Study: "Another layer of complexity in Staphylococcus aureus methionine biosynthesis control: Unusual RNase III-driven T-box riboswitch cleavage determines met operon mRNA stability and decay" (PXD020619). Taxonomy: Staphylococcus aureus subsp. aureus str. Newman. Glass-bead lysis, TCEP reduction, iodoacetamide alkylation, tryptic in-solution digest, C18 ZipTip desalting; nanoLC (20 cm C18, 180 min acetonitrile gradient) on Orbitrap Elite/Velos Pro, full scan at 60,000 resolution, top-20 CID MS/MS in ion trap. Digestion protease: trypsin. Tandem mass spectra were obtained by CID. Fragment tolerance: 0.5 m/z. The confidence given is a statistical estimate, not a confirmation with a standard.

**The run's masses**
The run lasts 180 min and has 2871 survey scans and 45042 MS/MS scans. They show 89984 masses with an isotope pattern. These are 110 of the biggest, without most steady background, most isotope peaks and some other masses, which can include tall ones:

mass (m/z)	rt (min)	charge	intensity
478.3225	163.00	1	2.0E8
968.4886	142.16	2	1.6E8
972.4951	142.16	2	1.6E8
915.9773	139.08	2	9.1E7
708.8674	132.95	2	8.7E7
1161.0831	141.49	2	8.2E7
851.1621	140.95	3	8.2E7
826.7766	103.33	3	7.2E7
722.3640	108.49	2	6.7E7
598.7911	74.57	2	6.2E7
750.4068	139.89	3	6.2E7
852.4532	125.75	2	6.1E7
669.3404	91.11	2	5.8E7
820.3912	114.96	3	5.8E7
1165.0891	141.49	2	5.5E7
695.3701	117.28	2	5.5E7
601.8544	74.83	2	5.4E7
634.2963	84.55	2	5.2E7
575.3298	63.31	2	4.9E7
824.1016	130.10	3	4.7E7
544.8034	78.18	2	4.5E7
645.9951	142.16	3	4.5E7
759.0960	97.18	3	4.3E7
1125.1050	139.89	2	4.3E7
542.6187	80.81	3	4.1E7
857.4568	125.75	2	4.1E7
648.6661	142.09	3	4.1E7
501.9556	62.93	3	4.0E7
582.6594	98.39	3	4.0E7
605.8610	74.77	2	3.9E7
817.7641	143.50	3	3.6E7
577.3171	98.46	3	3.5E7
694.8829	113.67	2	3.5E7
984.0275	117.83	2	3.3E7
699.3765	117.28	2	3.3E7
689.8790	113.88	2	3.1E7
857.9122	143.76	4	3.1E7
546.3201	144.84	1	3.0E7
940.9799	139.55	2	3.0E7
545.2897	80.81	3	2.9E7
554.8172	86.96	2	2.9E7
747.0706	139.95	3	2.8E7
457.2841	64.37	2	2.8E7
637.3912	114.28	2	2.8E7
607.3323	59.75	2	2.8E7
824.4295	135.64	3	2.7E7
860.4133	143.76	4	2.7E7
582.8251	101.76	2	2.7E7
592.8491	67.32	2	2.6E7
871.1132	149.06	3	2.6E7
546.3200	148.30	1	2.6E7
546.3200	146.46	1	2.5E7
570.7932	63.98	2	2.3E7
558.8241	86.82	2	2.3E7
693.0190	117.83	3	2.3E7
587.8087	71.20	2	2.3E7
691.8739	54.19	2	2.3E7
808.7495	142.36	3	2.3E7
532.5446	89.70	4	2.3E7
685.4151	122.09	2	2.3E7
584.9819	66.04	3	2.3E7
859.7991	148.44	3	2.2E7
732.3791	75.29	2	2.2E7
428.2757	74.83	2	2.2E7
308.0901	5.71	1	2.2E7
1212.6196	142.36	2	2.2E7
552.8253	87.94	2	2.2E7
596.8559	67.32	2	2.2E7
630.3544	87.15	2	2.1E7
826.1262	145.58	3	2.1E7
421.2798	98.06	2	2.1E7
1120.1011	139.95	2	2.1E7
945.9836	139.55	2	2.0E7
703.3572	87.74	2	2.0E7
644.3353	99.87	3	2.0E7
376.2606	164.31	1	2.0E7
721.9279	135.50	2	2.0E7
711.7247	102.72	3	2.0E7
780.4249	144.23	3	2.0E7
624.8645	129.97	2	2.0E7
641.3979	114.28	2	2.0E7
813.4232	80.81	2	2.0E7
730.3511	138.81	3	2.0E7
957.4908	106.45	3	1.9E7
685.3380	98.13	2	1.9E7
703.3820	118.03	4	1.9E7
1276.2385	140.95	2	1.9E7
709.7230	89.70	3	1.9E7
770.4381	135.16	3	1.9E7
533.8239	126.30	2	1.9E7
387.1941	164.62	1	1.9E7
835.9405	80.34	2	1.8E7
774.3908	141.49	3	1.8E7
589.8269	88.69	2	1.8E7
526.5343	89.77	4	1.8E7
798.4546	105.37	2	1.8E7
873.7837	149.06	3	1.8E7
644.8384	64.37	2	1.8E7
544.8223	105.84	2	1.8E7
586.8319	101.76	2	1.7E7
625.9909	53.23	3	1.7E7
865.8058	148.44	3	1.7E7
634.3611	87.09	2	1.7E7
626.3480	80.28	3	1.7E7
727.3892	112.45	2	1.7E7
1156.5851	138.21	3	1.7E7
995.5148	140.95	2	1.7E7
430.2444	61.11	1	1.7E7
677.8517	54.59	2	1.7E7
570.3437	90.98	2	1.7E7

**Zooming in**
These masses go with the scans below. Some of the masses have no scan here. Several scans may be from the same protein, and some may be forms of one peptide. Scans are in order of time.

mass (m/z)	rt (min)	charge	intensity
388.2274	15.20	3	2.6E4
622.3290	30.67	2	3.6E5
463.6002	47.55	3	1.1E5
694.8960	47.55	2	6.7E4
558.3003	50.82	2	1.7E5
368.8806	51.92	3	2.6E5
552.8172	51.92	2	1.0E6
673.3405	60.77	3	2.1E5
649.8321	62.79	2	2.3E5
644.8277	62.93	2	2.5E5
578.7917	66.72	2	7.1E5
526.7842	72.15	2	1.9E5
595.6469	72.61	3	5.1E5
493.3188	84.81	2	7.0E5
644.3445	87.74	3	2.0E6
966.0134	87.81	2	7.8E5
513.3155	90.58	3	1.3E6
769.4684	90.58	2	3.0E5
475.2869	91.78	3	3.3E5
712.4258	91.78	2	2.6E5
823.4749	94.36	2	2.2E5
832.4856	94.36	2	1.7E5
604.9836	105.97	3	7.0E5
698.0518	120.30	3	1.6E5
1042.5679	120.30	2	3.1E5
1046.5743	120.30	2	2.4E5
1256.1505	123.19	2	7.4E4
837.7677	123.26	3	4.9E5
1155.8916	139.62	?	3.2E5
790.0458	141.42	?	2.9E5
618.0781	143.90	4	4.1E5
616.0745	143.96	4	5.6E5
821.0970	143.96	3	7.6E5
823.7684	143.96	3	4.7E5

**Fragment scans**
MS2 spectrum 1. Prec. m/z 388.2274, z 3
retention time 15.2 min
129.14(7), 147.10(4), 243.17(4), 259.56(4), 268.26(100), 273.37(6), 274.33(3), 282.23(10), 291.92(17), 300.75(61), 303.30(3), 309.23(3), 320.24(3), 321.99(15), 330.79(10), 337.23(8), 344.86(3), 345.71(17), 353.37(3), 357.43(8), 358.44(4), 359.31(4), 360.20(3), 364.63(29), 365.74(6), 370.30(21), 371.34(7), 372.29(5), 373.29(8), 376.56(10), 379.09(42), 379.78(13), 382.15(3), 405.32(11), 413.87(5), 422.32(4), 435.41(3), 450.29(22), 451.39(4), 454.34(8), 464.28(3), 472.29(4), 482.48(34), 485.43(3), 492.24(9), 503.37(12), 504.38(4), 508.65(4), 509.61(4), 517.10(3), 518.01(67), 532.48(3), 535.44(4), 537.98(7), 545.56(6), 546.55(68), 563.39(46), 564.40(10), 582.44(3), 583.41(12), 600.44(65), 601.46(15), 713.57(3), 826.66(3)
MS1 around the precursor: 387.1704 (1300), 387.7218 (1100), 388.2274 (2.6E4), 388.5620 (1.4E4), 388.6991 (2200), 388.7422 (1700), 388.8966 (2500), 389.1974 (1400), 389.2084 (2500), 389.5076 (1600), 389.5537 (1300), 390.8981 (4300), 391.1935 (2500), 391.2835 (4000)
Matched peaks: 546.55 is y10++, 518.01 is y9++, 600.44 is y5, 300.75 is y5++, 563.39 is b6, 482.48 is y8++, 364.63 is y10+++, 450.29 is b5, 345.71 is y9+++, 601.46 is y5 isotope, 321.99 is b7-H2O++ or y8+++, 583.41 is y5-NH3, 503.37 is y4, 282.23 is b6++, 564.40 is b6 isotope, 330.79 is b7++, 357.43 is y6++, 337.23 is b4, 413.87 is y7++, 147.10 is y1, 451.39 is b5 isotope, 504.38 is y4 isotope, 713.57 is y6, 826.66 is y7
Peptide matches:
#1 AGAHIIPNNKK | firm, 99%
Protein: Ribonuclease J 2 (rnj2, Q99UJ7)

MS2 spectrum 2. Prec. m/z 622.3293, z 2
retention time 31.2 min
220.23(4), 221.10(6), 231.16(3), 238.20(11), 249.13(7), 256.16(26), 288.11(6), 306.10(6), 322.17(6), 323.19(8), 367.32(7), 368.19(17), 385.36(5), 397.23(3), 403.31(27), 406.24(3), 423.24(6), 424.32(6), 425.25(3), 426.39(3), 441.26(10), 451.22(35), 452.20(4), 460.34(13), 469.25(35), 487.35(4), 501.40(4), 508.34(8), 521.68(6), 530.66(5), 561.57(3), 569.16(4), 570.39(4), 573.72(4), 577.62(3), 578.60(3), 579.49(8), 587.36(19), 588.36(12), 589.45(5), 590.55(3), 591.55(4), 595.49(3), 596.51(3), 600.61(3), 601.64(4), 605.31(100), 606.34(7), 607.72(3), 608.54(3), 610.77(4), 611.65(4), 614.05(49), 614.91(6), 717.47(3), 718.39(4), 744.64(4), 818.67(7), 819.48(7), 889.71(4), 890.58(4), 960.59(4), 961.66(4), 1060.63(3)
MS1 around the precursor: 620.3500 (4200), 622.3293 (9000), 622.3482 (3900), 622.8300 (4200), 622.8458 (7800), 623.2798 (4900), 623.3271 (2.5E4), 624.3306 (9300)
Matched peaks: 256.16 is y2 or a3, 238.20 is y2-H2O, 570.39 is y6-H2O, 501.40 is y5, 717.47 is y7
Peptide matches:
#1 AIVAATESGSTAR[Label:13C(6)15N(4)] | firm, 99%
Protein: Pyruvate kinase (pyk, Q99TG5)

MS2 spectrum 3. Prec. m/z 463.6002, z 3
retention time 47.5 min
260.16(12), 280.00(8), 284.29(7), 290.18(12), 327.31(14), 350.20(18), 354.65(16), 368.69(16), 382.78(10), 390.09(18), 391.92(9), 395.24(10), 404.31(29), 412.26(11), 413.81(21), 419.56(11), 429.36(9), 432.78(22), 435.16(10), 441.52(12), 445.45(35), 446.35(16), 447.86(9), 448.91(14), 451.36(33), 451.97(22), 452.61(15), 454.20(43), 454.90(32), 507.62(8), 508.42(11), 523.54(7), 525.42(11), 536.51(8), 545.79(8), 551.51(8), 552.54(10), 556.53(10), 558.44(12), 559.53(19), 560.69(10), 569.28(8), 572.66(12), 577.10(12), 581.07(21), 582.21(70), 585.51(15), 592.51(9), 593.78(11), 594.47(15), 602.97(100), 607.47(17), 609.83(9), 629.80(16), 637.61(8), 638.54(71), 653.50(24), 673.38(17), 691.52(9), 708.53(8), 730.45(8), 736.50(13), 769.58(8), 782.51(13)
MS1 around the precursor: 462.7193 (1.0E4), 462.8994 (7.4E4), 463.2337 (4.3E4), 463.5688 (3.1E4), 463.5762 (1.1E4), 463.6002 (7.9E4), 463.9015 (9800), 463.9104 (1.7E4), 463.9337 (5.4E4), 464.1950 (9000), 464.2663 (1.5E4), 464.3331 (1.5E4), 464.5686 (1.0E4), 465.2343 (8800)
Matched peaks: 582.21 is y5, 404.31 is b7++, 653.50 is y6, 607.47 is b5, 368.69 is b6++, 327.31 is y6++, 782.51 is y7, 736.50 is b6, 441.52 is y8++, 508.42 is b4, 412.26 is y3, 525.42 is y4, 395.24 is b3 or y3-NH3, 391.92 is y7++, 284.29 is y2
Peptide matches:
#1 VR[Label:13C(6)15N(4)]EIVEAGLQEK[Label:13C(6)15N(2)] | firm, 99%
Protein: Ribonuclease J 2 (rnj2, Q99UJ7)

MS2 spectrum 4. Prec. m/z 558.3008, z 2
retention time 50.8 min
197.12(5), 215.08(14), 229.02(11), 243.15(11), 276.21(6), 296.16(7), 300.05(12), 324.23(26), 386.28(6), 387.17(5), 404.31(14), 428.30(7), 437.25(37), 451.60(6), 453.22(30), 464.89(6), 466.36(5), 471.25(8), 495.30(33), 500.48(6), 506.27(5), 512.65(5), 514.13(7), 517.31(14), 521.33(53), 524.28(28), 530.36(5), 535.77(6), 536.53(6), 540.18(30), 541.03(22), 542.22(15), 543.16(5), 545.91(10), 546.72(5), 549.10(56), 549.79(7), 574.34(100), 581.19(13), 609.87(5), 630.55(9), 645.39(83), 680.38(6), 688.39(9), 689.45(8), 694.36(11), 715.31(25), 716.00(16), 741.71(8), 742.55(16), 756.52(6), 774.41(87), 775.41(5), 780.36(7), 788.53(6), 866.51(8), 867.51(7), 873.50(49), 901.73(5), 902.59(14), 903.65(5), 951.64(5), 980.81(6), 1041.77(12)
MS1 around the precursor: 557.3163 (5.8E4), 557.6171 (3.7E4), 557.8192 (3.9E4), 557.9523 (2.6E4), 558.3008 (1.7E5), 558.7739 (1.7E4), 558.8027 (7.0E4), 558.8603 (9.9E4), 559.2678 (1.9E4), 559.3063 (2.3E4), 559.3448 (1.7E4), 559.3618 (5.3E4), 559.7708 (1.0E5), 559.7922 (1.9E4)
Matched peaks: 574.34 is y5, 774.41 is y7, 645.39 is y6, 549.10 is p-H2O++, 873.50 is y8, 437.25 is y8++, 453.22 is b4-H2O, 524.28 is b5-H2O, 324.23 is b3-H2O, 215.08 is a2, 404.31 is y3, 517.31 is y4, 694.36 is b7-H2O, 243.15 is b2, 471.25 is b4, 386.28 is y3-H2O, 756.52 is y7-H2O, 276.21 is y2, 951.64 is b9-H2O, 775.41 is y7 isotope
Peptide matches:
#1 EIVEAGLQEK | firm, 99%
Protein: Ribonuclease J 2 (rnj2, Q99UJ7)

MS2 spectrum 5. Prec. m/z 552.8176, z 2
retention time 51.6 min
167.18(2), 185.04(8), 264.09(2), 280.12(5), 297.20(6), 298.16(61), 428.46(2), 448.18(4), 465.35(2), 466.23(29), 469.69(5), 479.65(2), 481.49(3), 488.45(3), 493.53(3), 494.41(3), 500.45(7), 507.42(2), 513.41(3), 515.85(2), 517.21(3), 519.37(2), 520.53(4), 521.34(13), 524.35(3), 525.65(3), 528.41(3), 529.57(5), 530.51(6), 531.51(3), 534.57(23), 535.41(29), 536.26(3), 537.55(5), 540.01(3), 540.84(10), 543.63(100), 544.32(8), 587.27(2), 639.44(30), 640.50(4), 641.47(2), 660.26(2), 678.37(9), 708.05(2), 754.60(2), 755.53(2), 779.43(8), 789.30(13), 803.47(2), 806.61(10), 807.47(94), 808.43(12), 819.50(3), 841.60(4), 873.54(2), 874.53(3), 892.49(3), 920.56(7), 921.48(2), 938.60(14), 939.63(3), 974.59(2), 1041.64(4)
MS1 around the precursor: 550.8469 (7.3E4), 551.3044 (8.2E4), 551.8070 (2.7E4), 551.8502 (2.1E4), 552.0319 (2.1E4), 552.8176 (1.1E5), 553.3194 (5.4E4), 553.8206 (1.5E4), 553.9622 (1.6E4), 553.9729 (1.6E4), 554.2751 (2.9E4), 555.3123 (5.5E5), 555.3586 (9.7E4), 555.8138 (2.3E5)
Matched peaks: 543.63 is p-H2O++, 807.47 is b7, 298.16 is y2, 639.44 is y5, 466.23 is b4, 938.60 is y8, 789.30 is b7-H2O, 808.43 is b7 isotope, 678.37 is b6, 779.43 is a7, 640.50 is y5 isotope, 448.18 is b4-H2O, 892.49 is a8, 939.63 is y8 isotope, 264.09 is b2, 167.18 is y1-H2O
Peptide matches:
#1 R[Label:13C(6)15N(4)]PSDVLEIR[Label:13C(6)15N(4)] | firm, 99%
Protein: Pyruvate kinase (pyk, Q99TG5)

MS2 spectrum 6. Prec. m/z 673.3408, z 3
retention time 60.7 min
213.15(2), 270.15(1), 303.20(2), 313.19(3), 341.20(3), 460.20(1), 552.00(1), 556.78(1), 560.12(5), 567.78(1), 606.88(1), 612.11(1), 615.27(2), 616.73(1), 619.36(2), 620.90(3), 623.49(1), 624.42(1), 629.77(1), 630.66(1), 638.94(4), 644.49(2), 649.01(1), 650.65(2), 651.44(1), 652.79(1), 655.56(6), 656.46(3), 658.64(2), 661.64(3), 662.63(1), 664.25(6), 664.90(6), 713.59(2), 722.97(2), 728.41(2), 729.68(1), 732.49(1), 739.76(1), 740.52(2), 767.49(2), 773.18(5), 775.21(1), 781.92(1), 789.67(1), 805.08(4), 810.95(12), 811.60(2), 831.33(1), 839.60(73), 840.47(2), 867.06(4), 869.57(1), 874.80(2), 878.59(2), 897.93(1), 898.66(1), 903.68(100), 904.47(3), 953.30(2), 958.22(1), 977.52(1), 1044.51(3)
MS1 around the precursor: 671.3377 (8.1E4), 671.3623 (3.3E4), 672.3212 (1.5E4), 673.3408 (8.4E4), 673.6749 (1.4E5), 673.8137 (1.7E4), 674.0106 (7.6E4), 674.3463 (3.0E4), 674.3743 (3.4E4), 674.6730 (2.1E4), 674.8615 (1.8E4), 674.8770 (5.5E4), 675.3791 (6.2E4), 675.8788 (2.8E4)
Matched peaks: 903.68 is y18++, 839.60 is y16++, 560.12 is y16+++, 313.19 is a4, 341.20 is b4
Peptide matches:
#1 LVGAPPGYVGHDDGGQLTEK[Label:13C(6)15N(2)] | good, 90%
Protein: ATP-dependent Clp protease ATP-binding subunit ClpC (clpC, Q99W78)

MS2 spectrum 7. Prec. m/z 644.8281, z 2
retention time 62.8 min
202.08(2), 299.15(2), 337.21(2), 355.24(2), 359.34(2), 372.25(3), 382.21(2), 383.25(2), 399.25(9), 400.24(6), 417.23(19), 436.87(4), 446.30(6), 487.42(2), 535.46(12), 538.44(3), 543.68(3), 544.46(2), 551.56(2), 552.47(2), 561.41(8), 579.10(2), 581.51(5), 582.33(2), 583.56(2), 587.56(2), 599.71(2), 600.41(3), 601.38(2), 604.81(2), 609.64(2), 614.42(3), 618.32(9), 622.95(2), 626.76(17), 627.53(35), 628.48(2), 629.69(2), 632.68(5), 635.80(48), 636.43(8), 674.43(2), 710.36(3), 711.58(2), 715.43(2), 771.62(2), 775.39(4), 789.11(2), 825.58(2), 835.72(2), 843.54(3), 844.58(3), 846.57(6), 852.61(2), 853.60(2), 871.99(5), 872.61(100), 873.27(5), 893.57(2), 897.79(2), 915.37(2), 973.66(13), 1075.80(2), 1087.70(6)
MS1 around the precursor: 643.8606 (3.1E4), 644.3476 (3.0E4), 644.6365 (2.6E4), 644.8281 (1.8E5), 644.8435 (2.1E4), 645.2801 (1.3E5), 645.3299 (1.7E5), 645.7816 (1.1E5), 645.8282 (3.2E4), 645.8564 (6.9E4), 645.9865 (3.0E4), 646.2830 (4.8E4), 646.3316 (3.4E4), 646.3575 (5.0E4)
Matched peaks: 872.61 is y8, 635.80 is p-H2O++, 417.23 is b4, 973.66 is y9, 535.46 is y10-H2O++, 399.25 is b4-H2O, 561.41 is y5, 446.30 is y4, 1087.70 is y10, 775.39 is y7, 436.87 is y8++, 710.36 is b7-H2O, 843.54 is b8, 202.08 is b2, 674.43 is y6, 359.34 is y3, 825.58 is b8-H2O
Peptide matches:
#1 SNNTPTLDSLAR | firm, 99%
Protein: ATP-dependent Clp protease ATP-binding subunit ClpC (clpC, Q99W78)

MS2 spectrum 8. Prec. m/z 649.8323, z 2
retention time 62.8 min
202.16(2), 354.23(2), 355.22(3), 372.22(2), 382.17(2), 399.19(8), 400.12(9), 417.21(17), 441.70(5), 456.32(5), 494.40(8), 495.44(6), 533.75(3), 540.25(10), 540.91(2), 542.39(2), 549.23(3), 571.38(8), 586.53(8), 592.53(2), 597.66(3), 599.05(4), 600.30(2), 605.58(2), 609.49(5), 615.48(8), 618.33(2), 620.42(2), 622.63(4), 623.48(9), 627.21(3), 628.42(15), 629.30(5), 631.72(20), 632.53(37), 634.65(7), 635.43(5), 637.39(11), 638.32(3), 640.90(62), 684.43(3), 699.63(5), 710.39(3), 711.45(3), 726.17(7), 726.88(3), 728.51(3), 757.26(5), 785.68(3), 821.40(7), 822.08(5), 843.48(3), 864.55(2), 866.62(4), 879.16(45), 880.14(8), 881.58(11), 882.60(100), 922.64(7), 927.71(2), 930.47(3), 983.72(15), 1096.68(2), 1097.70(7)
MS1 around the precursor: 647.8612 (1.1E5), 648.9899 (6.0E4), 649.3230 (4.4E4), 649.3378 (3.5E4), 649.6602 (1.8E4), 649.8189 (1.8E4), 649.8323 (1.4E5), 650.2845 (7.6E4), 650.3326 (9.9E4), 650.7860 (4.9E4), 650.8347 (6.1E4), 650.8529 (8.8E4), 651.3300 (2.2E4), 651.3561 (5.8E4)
Compared with scan 7, this peptide measures about 10.01 Da heavier. The peaks in common include that scan's b2, b4 and b8. Moved by the same mass: that scan's y4 to 456.32, y5 to 571.38, y6 to 684.43, y7 to 785.68, y8 to 882.60.
Matched peaks: 882.60 is y8, 640.90 is p-H2O++, 417.21 is b4, 983.72 is y9, 400.12 is b4-NH3, 399.19 is b4-H2O, 571.38 is y5, 615.48 is b6, 456.32 is y4, 930.47 is b9, 843.48 is b8, 711.45 is b7-NH3, 728.51 is b7, 785.68 is y7, 684.43 is y6, 710.39 is b7-H2O, 202.16 is b2, 1096.68 is b11-H2O, 864.55 is y8-H2O
Peptide matches:
#1 SNNTPTLDSLAR[Label:13C(6)15N(4)] | firm, 99%
Protein: ATP-dependent Clp protease ATP-binding subunit ClpC (clpC, Q99W78)

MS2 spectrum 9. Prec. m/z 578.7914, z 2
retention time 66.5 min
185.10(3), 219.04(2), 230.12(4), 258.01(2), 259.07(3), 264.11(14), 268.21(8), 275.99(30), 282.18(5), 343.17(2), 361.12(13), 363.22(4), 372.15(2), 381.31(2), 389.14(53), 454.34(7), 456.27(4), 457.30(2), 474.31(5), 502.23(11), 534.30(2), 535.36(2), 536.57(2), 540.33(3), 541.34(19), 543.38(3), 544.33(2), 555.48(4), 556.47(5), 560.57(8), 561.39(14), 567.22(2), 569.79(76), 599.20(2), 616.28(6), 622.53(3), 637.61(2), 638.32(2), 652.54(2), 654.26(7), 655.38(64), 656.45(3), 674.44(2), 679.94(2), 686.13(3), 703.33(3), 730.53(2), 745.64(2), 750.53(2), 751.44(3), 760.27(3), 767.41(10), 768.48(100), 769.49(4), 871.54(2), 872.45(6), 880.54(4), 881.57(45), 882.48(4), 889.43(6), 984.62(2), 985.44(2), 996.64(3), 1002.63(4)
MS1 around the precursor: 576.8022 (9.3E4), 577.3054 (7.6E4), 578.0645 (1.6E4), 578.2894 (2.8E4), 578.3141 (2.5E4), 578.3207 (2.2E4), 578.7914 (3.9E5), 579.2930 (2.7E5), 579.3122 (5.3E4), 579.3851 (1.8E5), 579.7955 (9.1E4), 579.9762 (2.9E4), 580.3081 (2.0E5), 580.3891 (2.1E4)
Matched peaks: 768.48 is y7, 569.79 is p-H2O++, 655.38 is y6, 389.14 is b3, 881.57 is y8, 275.99 is b2, 541.34 is y5, 361.12 is a3, 502.23 is b4, 268.21 is y2, 454.34 is y4, 872.45 is b8-NH3, 889.43 is b8, 616.28 is b5, 474.31 is a4, 882.48 is y8 isotope, 1002.63 is b9, 769.49 is y7 isotope, 656.45 is y6 isotope, 996.64 is y9, 703.33 is b6, 751.44 is y7-NH3, 760.27 is b7, 599.20 is b5-NH3, 750.53 is y7-H2O, 638.32 is y6-NH3, 258.01 is b2-H2O
Peptide matches:
#1 C[Carbamidomethyl]DILNSGELK[Label:13C(6)15N(2)] | firm, 99%
Protein: Pyruvate kinase (pyk, Q99TG5)

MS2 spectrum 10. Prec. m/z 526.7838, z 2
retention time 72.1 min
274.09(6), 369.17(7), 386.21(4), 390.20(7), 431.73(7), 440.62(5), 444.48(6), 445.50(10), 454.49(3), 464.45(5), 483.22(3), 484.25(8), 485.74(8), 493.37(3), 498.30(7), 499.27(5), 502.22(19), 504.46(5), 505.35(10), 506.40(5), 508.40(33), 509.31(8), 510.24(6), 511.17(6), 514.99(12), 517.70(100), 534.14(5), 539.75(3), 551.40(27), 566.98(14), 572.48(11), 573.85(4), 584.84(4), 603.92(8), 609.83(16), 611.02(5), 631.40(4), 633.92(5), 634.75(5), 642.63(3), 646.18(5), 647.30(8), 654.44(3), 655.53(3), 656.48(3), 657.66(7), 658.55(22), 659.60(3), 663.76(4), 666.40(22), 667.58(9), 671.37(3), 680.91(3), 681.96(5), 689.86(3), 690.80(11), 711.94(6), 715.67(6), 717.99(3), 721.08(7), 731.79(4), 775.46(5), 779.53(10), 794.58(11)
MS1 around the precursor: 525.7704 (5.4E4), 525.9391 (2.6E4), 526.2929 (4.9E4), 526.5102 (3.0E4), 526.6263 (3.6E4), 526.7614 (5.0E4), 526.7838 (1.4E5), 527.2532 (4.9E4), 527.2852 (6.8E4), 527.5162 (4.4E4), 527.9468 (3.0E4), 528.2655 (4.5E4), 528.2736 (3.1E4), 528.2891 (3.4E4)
Matched peaks: 517.70 is p-H2O++, 551.40 is y5, 666.40 is y6, 502.22 is b5, 779.53 is y7, 667.58 is y6 isotope, 484.25 is b5-H2O, 369.17 is b4-H2O, 274.09 is b3
Peptide matches:
#1 DGTLDPVIGR[Label:13C(6)15N(4)] | firm, 99%
Protein: ATP-dependent Clp protease ATP-binding subunit ClpC (clpC, Q99W78)

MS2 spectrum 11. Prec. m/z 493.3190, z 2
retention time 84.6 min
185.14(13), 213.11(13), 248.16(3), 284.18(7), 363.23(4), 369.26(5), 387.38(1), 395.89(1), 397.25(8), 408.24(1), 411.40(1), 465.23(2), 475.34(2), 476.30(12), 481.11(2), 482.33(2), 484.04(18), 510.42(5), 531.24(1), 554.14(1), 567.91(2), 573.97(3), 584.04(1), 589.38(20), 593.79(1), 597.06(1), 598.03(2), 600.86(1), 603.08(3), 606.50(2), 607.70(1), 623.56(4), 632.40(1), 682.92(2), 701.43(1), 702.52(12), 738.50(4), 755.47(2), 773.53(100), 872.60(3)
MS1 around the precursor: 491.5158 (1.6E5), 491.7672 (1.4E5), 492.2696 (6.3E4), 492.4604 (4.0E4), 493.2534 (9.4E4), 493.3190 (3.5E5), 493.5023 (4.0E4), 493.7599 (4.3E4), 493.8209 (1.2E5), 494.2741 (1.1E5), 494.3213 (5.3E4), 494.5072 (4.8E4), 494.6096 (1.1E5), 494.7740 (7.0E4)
Matched peaks: 773.53 is y7, 589.38 is y5, 213.11 is b2, 185.14 is a2, 702.52 is y6, 476.30 is y4, 397.25 is b4, 284.18 is b3, 510.42 is b5, 369.26 is a4, 623.56 is b6, 363.23 is y3, 738.50 is b7, 248.16 is y2, 872.60 is y8, 482.33 is a5
Peptide matches:
#1 IVAILLDTK | firm, 99%
Protein: Pyruvate kinase (pyk, Q99TG5)

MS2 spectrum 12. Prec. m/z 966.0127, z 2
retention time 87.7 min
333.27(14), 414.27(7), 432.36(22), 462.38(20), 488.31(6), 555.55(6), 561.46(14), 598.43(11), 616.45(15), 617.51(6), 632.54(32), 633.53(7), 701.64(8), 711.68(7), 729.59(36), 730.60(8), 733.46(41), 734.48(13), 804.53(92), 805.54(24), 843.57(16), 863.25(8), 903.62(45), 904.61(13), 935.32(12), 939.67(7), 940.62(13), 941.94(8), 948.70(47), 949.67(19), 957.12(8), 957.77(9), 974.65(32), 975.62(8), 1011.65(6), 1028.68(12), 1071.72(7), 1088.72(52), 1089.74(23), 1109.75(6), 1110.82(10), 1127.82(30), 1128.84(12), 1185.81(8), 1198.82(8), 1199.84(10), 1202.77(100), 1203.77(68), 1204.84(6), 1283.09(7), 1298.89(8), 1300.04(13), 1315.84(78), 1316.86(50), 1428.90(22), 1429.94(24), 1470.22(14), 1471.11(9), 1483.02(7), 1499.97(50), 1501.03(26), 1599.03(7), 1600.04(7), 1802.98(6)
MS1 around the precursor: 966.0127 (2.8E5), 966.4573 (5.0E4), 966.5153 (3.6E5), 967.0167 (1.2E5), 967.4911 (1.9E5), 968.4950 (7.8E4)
Matched peaks: 1202.77 is y12, 804.53 is y8, 1315.84 is y13, 1203.77 is y12 isotope, 1088.72 is y11, 1499.97 is y15, 1316.86 is y13 isotope, 903.62 is y9, 733.46 is y7, 729.59 is b7, 974.65 is y10, 632.54 is y6, 1127.82 is b11, 1501.03 is y15 isotope, 1429.94 is y14 isotope, 805.54 is y8 isotope, 1089.74 is y11 isotope, 1428.90 is y14, 432.36 is b4, 462.38 is y4, 843.57 is b8, 616.45 is b6, 561.46 is y5, 333.27 is y3, 940.62 is b9-NH3, 734.48 is y7 isotope, 904.61 is y9 isotope, 1028.68 is b10, 1128.84 is b11 isotope, 598.43 is b6-H2O, 975.62 is y10 isotope, 730.60 is b7 isotope, 1198.82 is b12, 1185.81 is y12-NH3, 1298.89 is y13-NH3, 701.64 is a7, 957.12 is p-H2O++, 633.53 is y6 isotope, 1599.03 is b16, 1071.72 is y11-NH3, 939.67 is b9-H2O, 414.27 is b4-H2O, 711.68 is b7-H2O, 1483.02 is y15-NH3, 1600.04 is b16 isotope, 1802.98 is y18, 1109.75 is b11-H2O, 1011.65 is b10-NH3, 617.51 is b6 isotope
Peptide matches:
#1 KSTDALLNNAVATAVETGR | firm, 99%
Protein: Pyruvate kinase (pyk, Q99TG5)

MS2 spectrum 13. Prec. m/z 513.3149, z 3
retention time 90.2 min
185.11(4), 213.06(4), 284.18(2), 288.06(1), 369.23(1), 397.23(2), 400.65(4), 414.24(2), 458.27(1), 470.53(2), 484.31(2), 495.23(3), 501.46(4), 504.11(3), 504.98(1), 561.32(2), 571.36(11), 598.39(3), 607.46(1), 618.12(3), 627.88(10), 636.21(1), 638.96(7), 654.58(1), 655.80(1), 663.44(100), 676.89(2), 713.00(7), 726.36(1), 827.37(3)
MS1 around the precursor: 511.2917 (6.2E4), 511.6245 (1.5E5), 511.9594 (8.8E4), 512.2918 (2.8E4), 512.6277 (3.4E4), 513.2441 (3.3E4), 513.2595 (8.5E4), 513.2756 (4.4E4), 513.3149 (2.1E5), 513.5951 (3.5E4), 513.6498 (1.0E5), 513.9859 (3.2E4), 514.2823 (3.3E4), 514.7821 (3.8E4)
Matched peaks: 663.44 is y12++, 571.36 is y5 or y10++, 627.88 is y11++, 713.00 is y13++, 185.11 is a2, 400.65 is y7++, 213.06 is b2, 397.23 is b4
Peptide matches:
#1 IVAILLDTKGPEIR | firm, 99%
Protein: Pyruvate kinase (pyk, Q99TG5)

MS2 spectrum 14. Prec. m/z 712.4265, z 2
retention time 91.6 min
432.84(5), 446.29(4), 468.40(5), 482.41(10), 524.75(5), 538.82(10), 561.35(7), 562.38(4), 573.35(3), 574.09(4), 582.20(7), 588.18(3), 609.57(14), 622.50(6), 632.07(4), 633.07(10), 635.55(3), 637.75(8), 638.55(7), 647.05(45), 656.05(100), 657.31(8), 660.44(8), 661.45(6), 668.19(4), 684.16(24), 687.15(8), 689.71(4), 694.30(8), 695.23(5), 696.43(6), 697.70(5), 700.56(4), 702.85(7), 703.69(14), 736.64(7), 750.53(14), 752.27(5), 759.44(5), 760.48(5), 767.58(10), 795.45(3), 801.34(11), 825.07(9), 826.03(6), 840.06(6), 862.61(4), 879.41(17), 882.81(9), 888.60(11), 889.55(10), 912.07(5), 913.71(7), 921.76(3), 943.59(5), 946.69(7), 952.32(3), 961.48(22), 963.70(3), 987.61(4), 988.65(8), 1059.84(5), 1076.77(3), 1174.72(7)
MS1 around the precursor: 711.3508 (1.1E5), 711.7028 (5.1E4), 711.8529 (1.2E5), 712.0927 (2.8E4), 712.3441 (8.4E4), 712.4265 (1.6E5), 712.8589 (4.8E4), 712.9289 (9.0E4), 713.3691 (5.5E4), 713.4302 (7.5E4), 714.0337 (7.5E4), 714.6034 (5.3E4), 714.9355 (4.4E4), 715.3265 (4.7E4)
Matched peaks: 647.05 is b11++, 703.69 is p-H2O++, 750.53 is b6-NH3, 538.82 is b9++, 767.58 is b6, 482.41 is b8++, 657.31 is y6, 946.69 is b8-NH3, 963.70 is b8, 1076.77 is b9
Peptide matches:
#1 RRPMIIPVISEI | firm, 99%
Protein: Ribonuclease J 2 (rnj2, Q99UJ7)

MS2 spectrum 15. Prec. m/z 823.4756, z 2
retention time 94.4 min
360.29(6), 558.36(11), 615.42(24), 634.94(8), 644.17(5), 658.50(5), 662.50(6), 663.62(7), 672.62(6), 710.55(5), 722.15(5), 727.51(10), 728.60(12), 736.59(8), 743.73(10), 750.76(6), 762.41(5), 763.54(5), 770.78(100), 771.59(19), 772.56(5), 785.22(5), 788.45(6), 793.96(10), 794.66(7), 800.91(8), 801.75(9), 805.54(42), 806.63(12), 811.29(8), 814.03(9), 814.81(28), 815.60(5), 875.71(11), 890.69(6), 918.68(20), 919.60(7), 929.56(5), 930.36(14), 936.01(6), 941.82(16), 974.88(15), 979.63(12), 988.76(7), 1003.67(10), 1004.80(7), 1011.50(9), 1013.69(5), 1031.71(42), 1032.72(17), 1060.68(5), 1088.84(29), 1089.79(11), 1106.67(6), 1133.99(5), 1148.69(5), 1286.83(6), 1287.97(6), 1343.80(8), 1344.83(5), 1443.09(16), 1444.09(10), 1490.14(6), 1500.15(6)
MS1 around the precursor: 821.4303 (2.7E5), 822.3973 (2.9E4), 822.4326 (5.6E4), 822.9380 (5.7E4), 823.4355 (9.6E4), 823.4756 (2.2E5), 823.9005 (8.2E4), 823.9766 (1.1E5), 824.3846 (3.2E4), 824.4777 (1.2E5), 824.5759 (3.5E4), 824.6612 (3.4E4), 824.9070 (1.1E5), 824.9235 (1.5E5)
Matched peaks: 1031.71 is b9, 1088.84 is b10, 814.81 is p-H2O++, 615.42 is y7, 918.68 is b8, 1032.72 is b9 isotope, 1443.09 is b14, 728.60 is y8, 1089.79 is b10 isotope, 875.71 is y9, 558.36 is y6, 743.73 is a7, 1444.09 is b14 isotope, 1003.67 is a9, 736.59 is y15-H2O++, 1343.80 is b13, 919.60 is b8 isotope, 988.76 is y10, 1500.15 is b15, 1286.83 is b12, 360.29 is y4, 890.69 is a8, 1490.14 is y15, 1287.97 is b12 isotope, 1060.68 is a10, 710.55 is y8-H2O, 1013.69 is b9-H2O, 658.50 is b6, 1344.83 is b13 isotope
Peptide matches:
#1 RPIGSFIFLGPTGVGK | fair, 70%
#2 RPIGSFLFLGPTGVGK | speculative, 30%
The I/L forms fit the peaks equally well.
Protein: ATP-dependent Clp protease ATP-binding subunit ClpC (clpC, Q99W78) (or a close relative)

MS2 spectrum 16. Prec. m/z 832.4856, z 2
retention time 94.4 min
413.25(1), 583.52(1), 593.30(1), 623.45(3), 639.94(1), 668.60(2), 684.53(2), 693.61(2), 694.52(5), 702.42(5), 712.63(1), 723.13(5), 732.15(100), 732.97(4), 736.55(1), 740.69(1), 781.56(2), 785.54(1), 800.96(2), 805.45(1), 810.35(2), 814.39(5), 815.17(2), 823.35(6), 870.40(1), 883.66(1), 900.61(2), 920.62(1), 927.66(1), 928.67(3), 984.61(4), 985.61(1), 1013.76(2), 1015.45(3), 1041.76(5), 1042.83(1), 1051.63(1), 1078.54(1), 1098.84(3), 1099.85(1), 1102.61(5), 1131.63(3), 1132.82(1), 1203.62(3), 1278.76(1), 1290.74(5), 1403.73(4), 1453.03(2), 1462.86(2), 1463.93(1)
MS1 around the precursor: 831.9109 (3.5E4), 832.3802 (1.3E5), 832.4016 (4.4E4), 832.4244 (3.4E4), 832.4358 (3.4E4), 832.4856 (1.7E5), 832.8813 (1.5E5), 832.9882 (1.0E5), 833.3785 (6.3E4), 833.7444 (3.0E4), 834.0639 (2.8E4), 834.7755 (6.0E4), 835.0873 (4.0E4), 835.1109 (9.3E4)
Matched peaks: 1041.76 is b9, 1098.84 is b10, 928.67 is b8, 623.45 is y7, 781.56 is b7, 668.60 is b6, 1042.83 is b9 isotope, 1099.85 is b10 isotope
Peptide matches:
#1 R[Label:13C(6)15N(4)]PIGSFIFLGPTGVGK[Label:13C(6)15N(2)] | tentative, 50%
#2 R[Label:13C(6)15N(4)]PIGSFLFLGPTGVGK[Label:13C(6)15N(2)] | speculative, 20%
#3 anything else | speculative, 30%
The I/L forms fit the peaks equally well.
Protein: ATP-dependent Clp protease ATP-binding subunit ClpC (clpC, Q99W78) (or a close relative), if the peptide is right

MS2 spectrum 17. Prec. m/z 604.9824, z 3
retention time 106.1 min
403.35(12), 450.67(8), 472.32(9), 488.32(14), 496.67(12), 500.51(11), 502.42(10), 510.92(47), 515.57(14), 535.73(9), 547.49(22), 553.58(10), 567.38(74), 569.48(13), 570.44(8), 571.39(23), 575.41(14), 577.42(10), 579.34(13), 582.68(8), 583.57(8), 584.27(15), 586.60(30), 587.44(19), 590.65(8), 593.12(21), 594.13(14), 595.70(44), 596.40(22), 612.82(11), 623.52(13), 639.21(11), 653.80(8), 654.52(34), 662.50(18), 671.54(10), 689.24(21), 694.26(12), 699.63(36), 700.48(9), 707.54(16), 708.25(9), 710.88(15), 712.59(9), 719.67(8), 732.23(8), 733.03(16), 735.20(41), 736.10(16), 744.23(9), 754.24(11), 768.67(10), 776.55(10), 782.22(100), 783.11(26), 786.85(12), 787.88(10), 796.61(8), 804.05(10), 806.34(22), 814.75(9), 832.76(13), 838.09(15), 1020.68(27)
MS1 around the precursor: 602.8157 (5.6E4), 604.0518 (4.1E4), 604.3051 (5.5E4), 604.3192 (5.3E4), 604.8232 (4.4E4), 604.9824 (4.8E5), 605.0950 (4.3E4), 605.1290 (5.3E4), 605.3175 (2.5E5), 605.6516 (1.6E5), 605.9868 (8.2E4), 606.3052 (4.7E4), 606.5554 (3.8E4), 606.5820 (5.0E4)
Matched peaks: 654.52 is y13-H2O++, 586.60 is b12++, 571.39 is y5, 488.32 is b5, 500.51 is b10++, 671.54 is b14++, 535.73 is b11++, 472.32 is y4, 796.61 is y8-H2O, 450.67 is b9++
Peptide matches:
#1 STDALLNNAVATAVETGR[Label:13C(6)15N(4)] | fair, 65%
#2 anything else | speculative, 35%
Protein: Pyruvate kinase (pyk, Q99TG5), if the peptide is right

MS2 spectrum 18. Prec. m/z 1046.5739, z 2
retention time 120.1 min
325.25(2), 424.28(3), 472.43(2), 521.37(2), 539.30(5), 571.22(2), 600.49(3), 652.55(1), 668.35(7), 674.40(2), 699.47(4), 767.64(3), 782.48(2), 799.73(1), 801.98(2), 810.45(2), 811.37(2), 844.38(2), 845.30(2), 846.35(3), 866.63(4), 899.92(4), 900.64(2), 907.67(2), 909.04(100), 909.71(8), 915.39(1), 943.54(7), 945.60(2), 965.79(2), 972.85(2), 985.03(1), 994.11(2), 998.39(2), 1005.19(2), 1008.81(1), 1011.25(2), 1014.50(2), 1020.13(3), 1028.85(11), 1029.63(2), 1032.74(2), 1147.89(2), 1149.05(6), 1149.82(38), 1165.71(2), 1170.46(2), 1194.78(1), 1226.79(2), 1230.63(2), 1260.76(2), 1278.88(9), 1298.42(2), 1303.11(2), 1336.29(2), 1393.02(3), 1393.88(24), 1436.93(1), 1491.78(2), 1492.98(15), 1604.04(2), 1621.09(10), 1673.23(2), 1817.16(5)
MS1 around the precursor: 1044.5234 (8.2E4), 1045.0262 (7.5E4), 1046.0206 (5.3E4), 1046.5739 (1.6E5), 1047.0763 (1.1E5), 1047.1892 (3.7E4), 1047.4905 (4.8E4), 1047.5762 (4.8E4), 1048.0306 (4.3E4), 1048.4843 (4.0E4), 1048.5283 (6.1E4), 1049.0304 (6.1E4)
Matched peaks: 909.04 is y17++, 1149.82 is y11, 1393.88 is y13, 1492.98 is y14, 1621.09 is y15, 1278.88 is y12, 943.54 is b8, 1817.16 is y17, 866.63 is y8, 699.47 is b6, 767.64 is y7, 600.49 is b5, 1604.04 is y15-NH3, 811.37 is y15++, 801.98 is y15-H2O++, 472.43 is b4, 652.55 is y6
Peptide matches:
#1 FQPVQVDEPSVVDTVAILK[Label:13C(6)15N(2)] | firm, 99%
Protein: ATP-dependent Clp protease ATP-binding subunit ClpC (clpC, Q99W78)

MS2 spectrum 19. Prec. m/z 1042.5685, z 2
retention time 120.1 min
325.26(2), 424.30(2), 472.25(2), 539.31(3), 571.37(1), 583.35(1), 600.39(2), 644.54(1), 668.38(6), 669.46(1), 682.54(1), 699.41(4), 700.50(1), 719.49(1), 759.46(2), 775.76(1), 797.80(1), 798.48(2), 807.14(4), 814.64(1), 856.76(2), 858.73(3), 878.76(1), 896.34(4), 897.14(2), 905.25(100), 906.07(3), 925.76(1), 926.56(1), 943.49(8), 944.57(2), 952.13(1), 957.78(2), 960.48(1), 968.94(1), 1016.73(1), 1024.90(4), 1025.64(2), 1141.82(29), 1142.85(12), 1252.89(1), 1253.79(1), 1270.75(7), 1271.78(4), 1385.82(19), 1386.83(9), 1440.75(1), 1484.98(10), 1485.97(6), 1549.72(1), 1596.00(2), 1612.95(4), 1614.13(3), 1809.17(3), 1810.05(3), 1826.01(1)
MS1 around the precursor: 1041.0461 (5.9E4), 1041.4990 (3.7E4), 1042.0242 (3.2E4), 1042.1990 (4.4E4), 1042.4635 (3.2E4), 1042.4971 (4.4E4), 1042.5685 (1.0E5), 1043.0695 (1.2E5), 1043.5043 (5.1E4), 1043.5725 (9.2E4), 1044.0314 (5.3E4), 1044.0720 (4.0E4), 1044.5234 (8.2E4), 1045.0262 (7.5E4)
Compared with scan 18, the neutral mass is about 8.01 Da lighter. Recurring here: scan 18's b5, b6 and b8. Shifted by that mass: that scan's y6 to 644.54, y8 to 858.73, y11 to 1141.82, y12 to 1270.75, y13 to 1385.82.
Matched peaks: 905.25 is y17++, 1141.82 is y11, 1385.82 is y13, 1142.85 is y11 isotope, 1484.98 is y14, 1386.83 is y13 isotope, 943.49 is b8, 1270.75 is y12, 1485.97 is y14 isotope, 699.41 is b6, 807.14 is y15++, 1612.95 is y15, 1271.78 is y12 isotope, 1614.13 is y15 isotope, 858.73 is y8, 1809.17 is y17, 1810.05 is y17 isotope, 944.57 is b8 isotope, 600.39 is b5, 644.54 is y6, 1440.75 is b13, 700.50 is b6 isotope, 583.35 is b5-NH3
Peptide matches:
#1 FQPVQVDEPSVVDTVAILK | firm, 99%
Protein: ATP-dependent Clp protease ATP-binding subunit ClpC (clpC, Q99W78)

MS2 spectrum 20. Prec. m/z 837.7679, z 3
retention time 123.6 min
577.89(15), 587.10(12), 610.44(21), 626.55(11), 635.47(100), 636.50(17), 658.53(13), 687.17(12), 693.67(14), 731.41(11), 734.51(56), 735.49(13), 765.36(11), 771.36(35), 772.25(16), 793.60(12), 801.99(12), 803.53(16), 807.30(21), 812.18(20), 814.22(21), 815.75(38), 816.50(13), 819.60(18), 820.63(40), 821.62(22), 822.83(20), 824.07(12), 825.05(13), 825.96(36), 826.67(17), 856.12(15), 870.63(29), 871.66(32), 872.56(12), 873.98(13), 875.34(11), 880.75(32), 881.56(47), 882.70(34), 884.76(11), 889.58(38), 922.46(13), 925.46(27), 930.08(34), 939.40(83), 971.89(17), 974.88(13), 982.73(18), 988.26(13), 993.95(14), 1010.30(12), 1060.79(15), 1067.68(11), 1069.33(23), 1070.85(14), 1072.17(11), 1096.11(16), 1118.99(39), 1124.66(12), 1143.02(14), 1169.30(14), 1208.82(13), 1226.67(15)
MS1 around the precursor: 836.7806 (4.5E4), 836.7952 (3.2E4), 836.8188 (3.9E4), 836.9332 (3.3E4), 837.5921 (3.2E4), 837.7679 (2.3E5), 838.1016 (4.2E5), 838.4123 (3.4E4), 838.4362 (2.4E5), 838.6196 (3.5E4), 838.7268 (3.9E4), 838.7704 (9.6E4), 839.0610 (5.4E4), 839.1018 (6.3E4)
Matched peaks: 635.47 is y5, 939.40 is b17++, 734.51 is y6, 881.56 is y7, 1118.99 is b20++, 889.58 is b16++, 930.08 is b17-H2O++, 882.70 is y7 isotope, 880.75 is b16-H2O++, 870.63 is b8, 1069.33 is b19++, 982.73 is y8, 636.50 is y5 isotope, 1226.67 is y10, 658.53 is b6, 735.49 is y6 isotope, 587.10 is b11++, 1067.68 is b10-H2O
Peptide matches:
#1 DLSDKVIVTNSIDETFVPYVEK | firm, 99%
Protein: Pyruvate kinase (pyk, Q99TG5)

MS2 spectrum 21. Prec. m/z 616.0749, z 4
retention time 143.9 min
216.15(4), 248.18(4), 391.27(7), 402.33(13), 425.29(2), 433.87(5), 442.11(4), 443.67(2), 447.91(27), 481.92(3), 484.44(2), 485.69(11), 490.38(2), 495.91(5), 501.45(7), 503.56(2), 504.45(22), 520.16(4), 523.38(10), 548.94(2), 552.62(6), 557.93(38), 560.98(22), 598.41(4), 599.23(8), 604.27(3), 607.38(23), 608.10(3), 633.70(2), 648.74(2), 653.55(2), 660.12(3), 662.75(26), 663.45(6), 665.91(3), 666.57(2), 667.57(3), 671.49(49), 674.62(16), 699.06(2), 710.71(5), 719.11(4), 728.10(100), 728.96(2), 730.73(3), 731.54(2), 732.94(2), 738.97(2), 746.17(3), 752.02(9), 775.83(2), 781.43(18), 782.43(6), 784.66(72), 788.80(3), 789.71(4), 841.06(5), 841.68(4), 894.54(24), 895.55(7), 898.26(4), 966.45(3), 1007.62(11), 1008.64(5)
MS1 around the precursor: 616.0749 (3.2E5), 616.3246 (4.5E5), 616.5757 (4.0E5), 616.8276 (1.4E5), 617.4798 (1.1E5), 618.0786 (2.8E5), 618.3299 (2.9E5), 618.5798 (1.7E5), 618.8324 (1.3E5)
Matched peaks: 728.10 is y13++, 784.66 is y14++, 671.49 is y12++, 557.93 is y10++, 447.91 is b8++ or y12+++, 662.75 is y12-H2O++ or y12-NH3++, 894.54 is b8, 607.38 is y11++, 504.45 is b9++, 560.98 is b10++, 781.43 is b7, 674.62 is b12++, 1007.62 is b9, 485.69 is y13+++, 523.38 is y14+++, 752.02 is y20+++, 895.55 is b8 isotope, 782.43 is b7 isotope, 841.06 is y15++, 1008.64 is b9 isotope, 898.26 is y16++, 248.18 is y2, 667.57 is b6
Peptide matches:
#1 AHPDVFNILLQVLDDGHLTDTK | firm, 99%
Protein: ATP-dependent Clp protease ATP-binding subunit ClpC (clpC, Q99W78)

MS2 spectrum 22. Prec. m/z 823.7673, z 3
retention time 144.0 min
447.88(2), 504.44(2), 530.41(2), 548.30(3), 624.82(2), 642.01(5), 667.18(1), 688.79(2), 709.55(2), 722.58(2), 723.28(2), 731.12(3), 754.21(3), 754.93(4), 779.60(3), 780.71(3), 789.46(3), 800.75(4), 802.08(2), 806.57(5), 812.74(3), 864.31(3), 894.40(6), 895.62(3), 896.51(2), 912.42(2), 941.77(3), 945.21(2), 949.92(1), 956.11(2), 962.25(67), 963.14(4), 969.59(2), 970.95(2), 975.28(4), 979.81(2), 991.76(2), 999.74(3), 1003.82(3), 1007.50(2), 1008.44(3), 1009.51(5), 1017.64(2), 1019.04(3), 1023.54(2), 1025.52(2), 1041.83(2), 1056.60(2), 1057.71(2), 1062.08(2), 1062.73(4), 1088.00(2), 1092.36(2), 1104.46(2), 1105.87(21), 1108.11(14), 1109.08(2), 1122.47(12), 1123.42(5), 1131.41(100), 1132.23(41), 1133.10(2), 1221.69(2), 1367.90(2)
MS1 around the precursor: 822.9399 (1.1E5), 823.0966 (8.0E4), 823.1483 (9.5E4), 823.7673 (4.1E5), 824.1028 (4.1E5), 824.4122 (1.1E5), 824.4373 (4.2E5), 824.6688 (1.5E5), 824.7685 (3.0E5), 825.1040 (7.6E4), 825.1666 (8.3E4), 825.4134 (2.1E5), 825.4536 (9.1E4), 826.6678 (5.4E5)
Matched peaks: 1131.41 is y20++, 1122.47 is y10, 1123.42 is y10 isotope, 1009.51 is y9, 731.12 is b13++, 999.74 is b18++, 1007.50 is b9, 624.82 is b11++, 1104.46 is y10-H2O
Peptide matches:
#1 AHPDVFNILLQVLDDGHLTDTK[Label:13C(6)15N(2)] | firm, 99%
Protein: ATP-dependent Clp protease ATP-binding subunit ClpC (clpC, Q99W78)

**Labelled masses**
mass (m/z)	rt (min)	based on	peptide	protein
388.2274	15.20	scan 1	AGAHIIPNNKK	rnj2
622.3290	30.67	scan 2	AIVAATESGSTAR[Label:13C(6)15N(4)]	pyk
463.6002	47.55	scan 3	VR[Label:13C(6)15N(4)]EIVEAGLQEK[Label:13C(6)15N(2)]	rnj2
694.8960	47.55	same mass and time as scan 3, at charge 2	VR[Label:13C(6)15N(4)]EIVEAGLQEK[Label:13C(6)15N(2)]	rnj2
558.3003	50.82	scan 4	EIVEAGLQEK	rnj2
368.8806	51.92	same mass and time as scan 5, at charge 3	R[Label:13C(6)15N(4)]PSDVLEIR[Label:13C(6)15N(4)]	pyk
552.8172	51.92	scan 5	R[Label:13C(6)15N(4)]PSDVLEIR[Label:13C(6)15N(4)]	pyk
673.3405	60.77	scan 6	LVGAPPGYVGHDDGGQLTEK[Label:13C(6)15N(2)]	clpC
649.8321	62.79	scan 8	SNNTPTLDSLAR[Label:13C(6)15N(4)]	clpC
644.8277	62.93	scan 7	SNNTPTLDSLAR	clpC
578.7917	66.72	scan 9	C[Carbamidomethyl]DILNSGELK[Label:13C(6)15N(2)]	pyk
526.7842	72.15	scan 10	DGTLDPVIGR[Label:13C(6)15N(4)]	clpC
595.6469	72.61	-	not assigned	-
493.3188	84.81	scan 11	IVAILLDTK	pyk
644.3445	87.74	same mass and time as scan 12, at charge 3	KSTDALLNNAVATAVETGR	pyk
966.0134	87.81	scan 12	KSTDALLNNAVATAVETGR	pyk
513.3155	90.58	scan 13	IVAILLDTKGPEIR	pyk
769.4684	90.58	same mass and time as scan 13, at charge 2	IVAILLDTKGPEIR	pyk
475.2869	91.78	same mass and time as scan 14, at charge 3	RRPMIIPVISEI	rnj2
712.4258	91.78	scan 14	RRPMIIPVISEI	rnj2
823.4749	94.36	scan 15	RPIGSFIFLGPTGVGK (I or L uncertain)	clpC (or a close relative)
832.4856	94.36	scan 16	R[Label:13C(6)15N(4)]PIGSFIFLGPTGVGK[Label:13C(6)15N(2)] (uncertain)	clpC (or a close relative), if the peptide is right
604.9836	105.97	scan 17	STDALLNNAVATAVETGR[Label:13C(6)15N(4)] (uncertain)	pyk, if the peptide is right
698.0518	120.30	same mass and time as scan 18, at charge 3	FQPVQVDEPSVVDTVAILK[Label:13C(6)15N(2)]	clpC
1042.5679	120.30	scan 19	FQPVQVDEPSVVDTVAILK	clpC
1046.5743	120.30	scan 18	FQPVQVDEPSVVDTVAILK[Label:13C(6)15N(2)]	clpC
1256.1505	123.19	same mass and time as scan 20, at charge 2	DLSDKVIVTNSIDETFVPYVEK	pyk
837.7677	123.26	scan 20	DLSDKVIVTNSIDETFVPYVEK	pyk
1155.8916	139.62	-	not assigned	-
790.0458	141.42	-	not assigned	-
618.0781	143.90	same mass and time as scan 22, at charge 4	AHPDVFNILLQVLDDGHLTDTK[Label:13C(6)15N(2)]	clpC
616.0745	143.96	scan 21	AHPDVFNILLQVLDDGHLTDTK	clpC
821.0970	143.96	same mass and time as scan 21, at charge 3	AHPDVFNILLQVLDDGHLTDTK	clpC
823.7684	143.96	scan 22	AHPDVFNILLQVLDDGHLTDTK[Label:13C(6)15N(2)]	clpC

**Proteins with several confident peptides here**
- Scans 1, 3, 4 and 14: 4 peptides of Ribonuclease J 2 (rnj2, Q99UJ7). These scans cover residues 354-364, 510-521 and 546-557 of its 557 residues.
- Scans 2, 5, 9, 11, 12, 13 and 20: 7 peptides of Pyruvate kinase (pyk, Q99TG5). These scans cover residues 60-73, 144-153, 196-204, 374-386, 425-443 and 504-525 of its 585 residues. Scan 17 may belong here too.
- Scans 6, 7, 8, 10, 15, 18, 19, 21 and 22: 6 peptides of ATP-dependent Clp protease ATP-binding subunit ClpC (clpC, Q99W78). These scans cover residues 157-168, 176-185, 334-352, 536-551, 586-605 and 622-643 of its 818 residues. 1 of the peptides could also come from a close relative. Scan 16 may belong here too.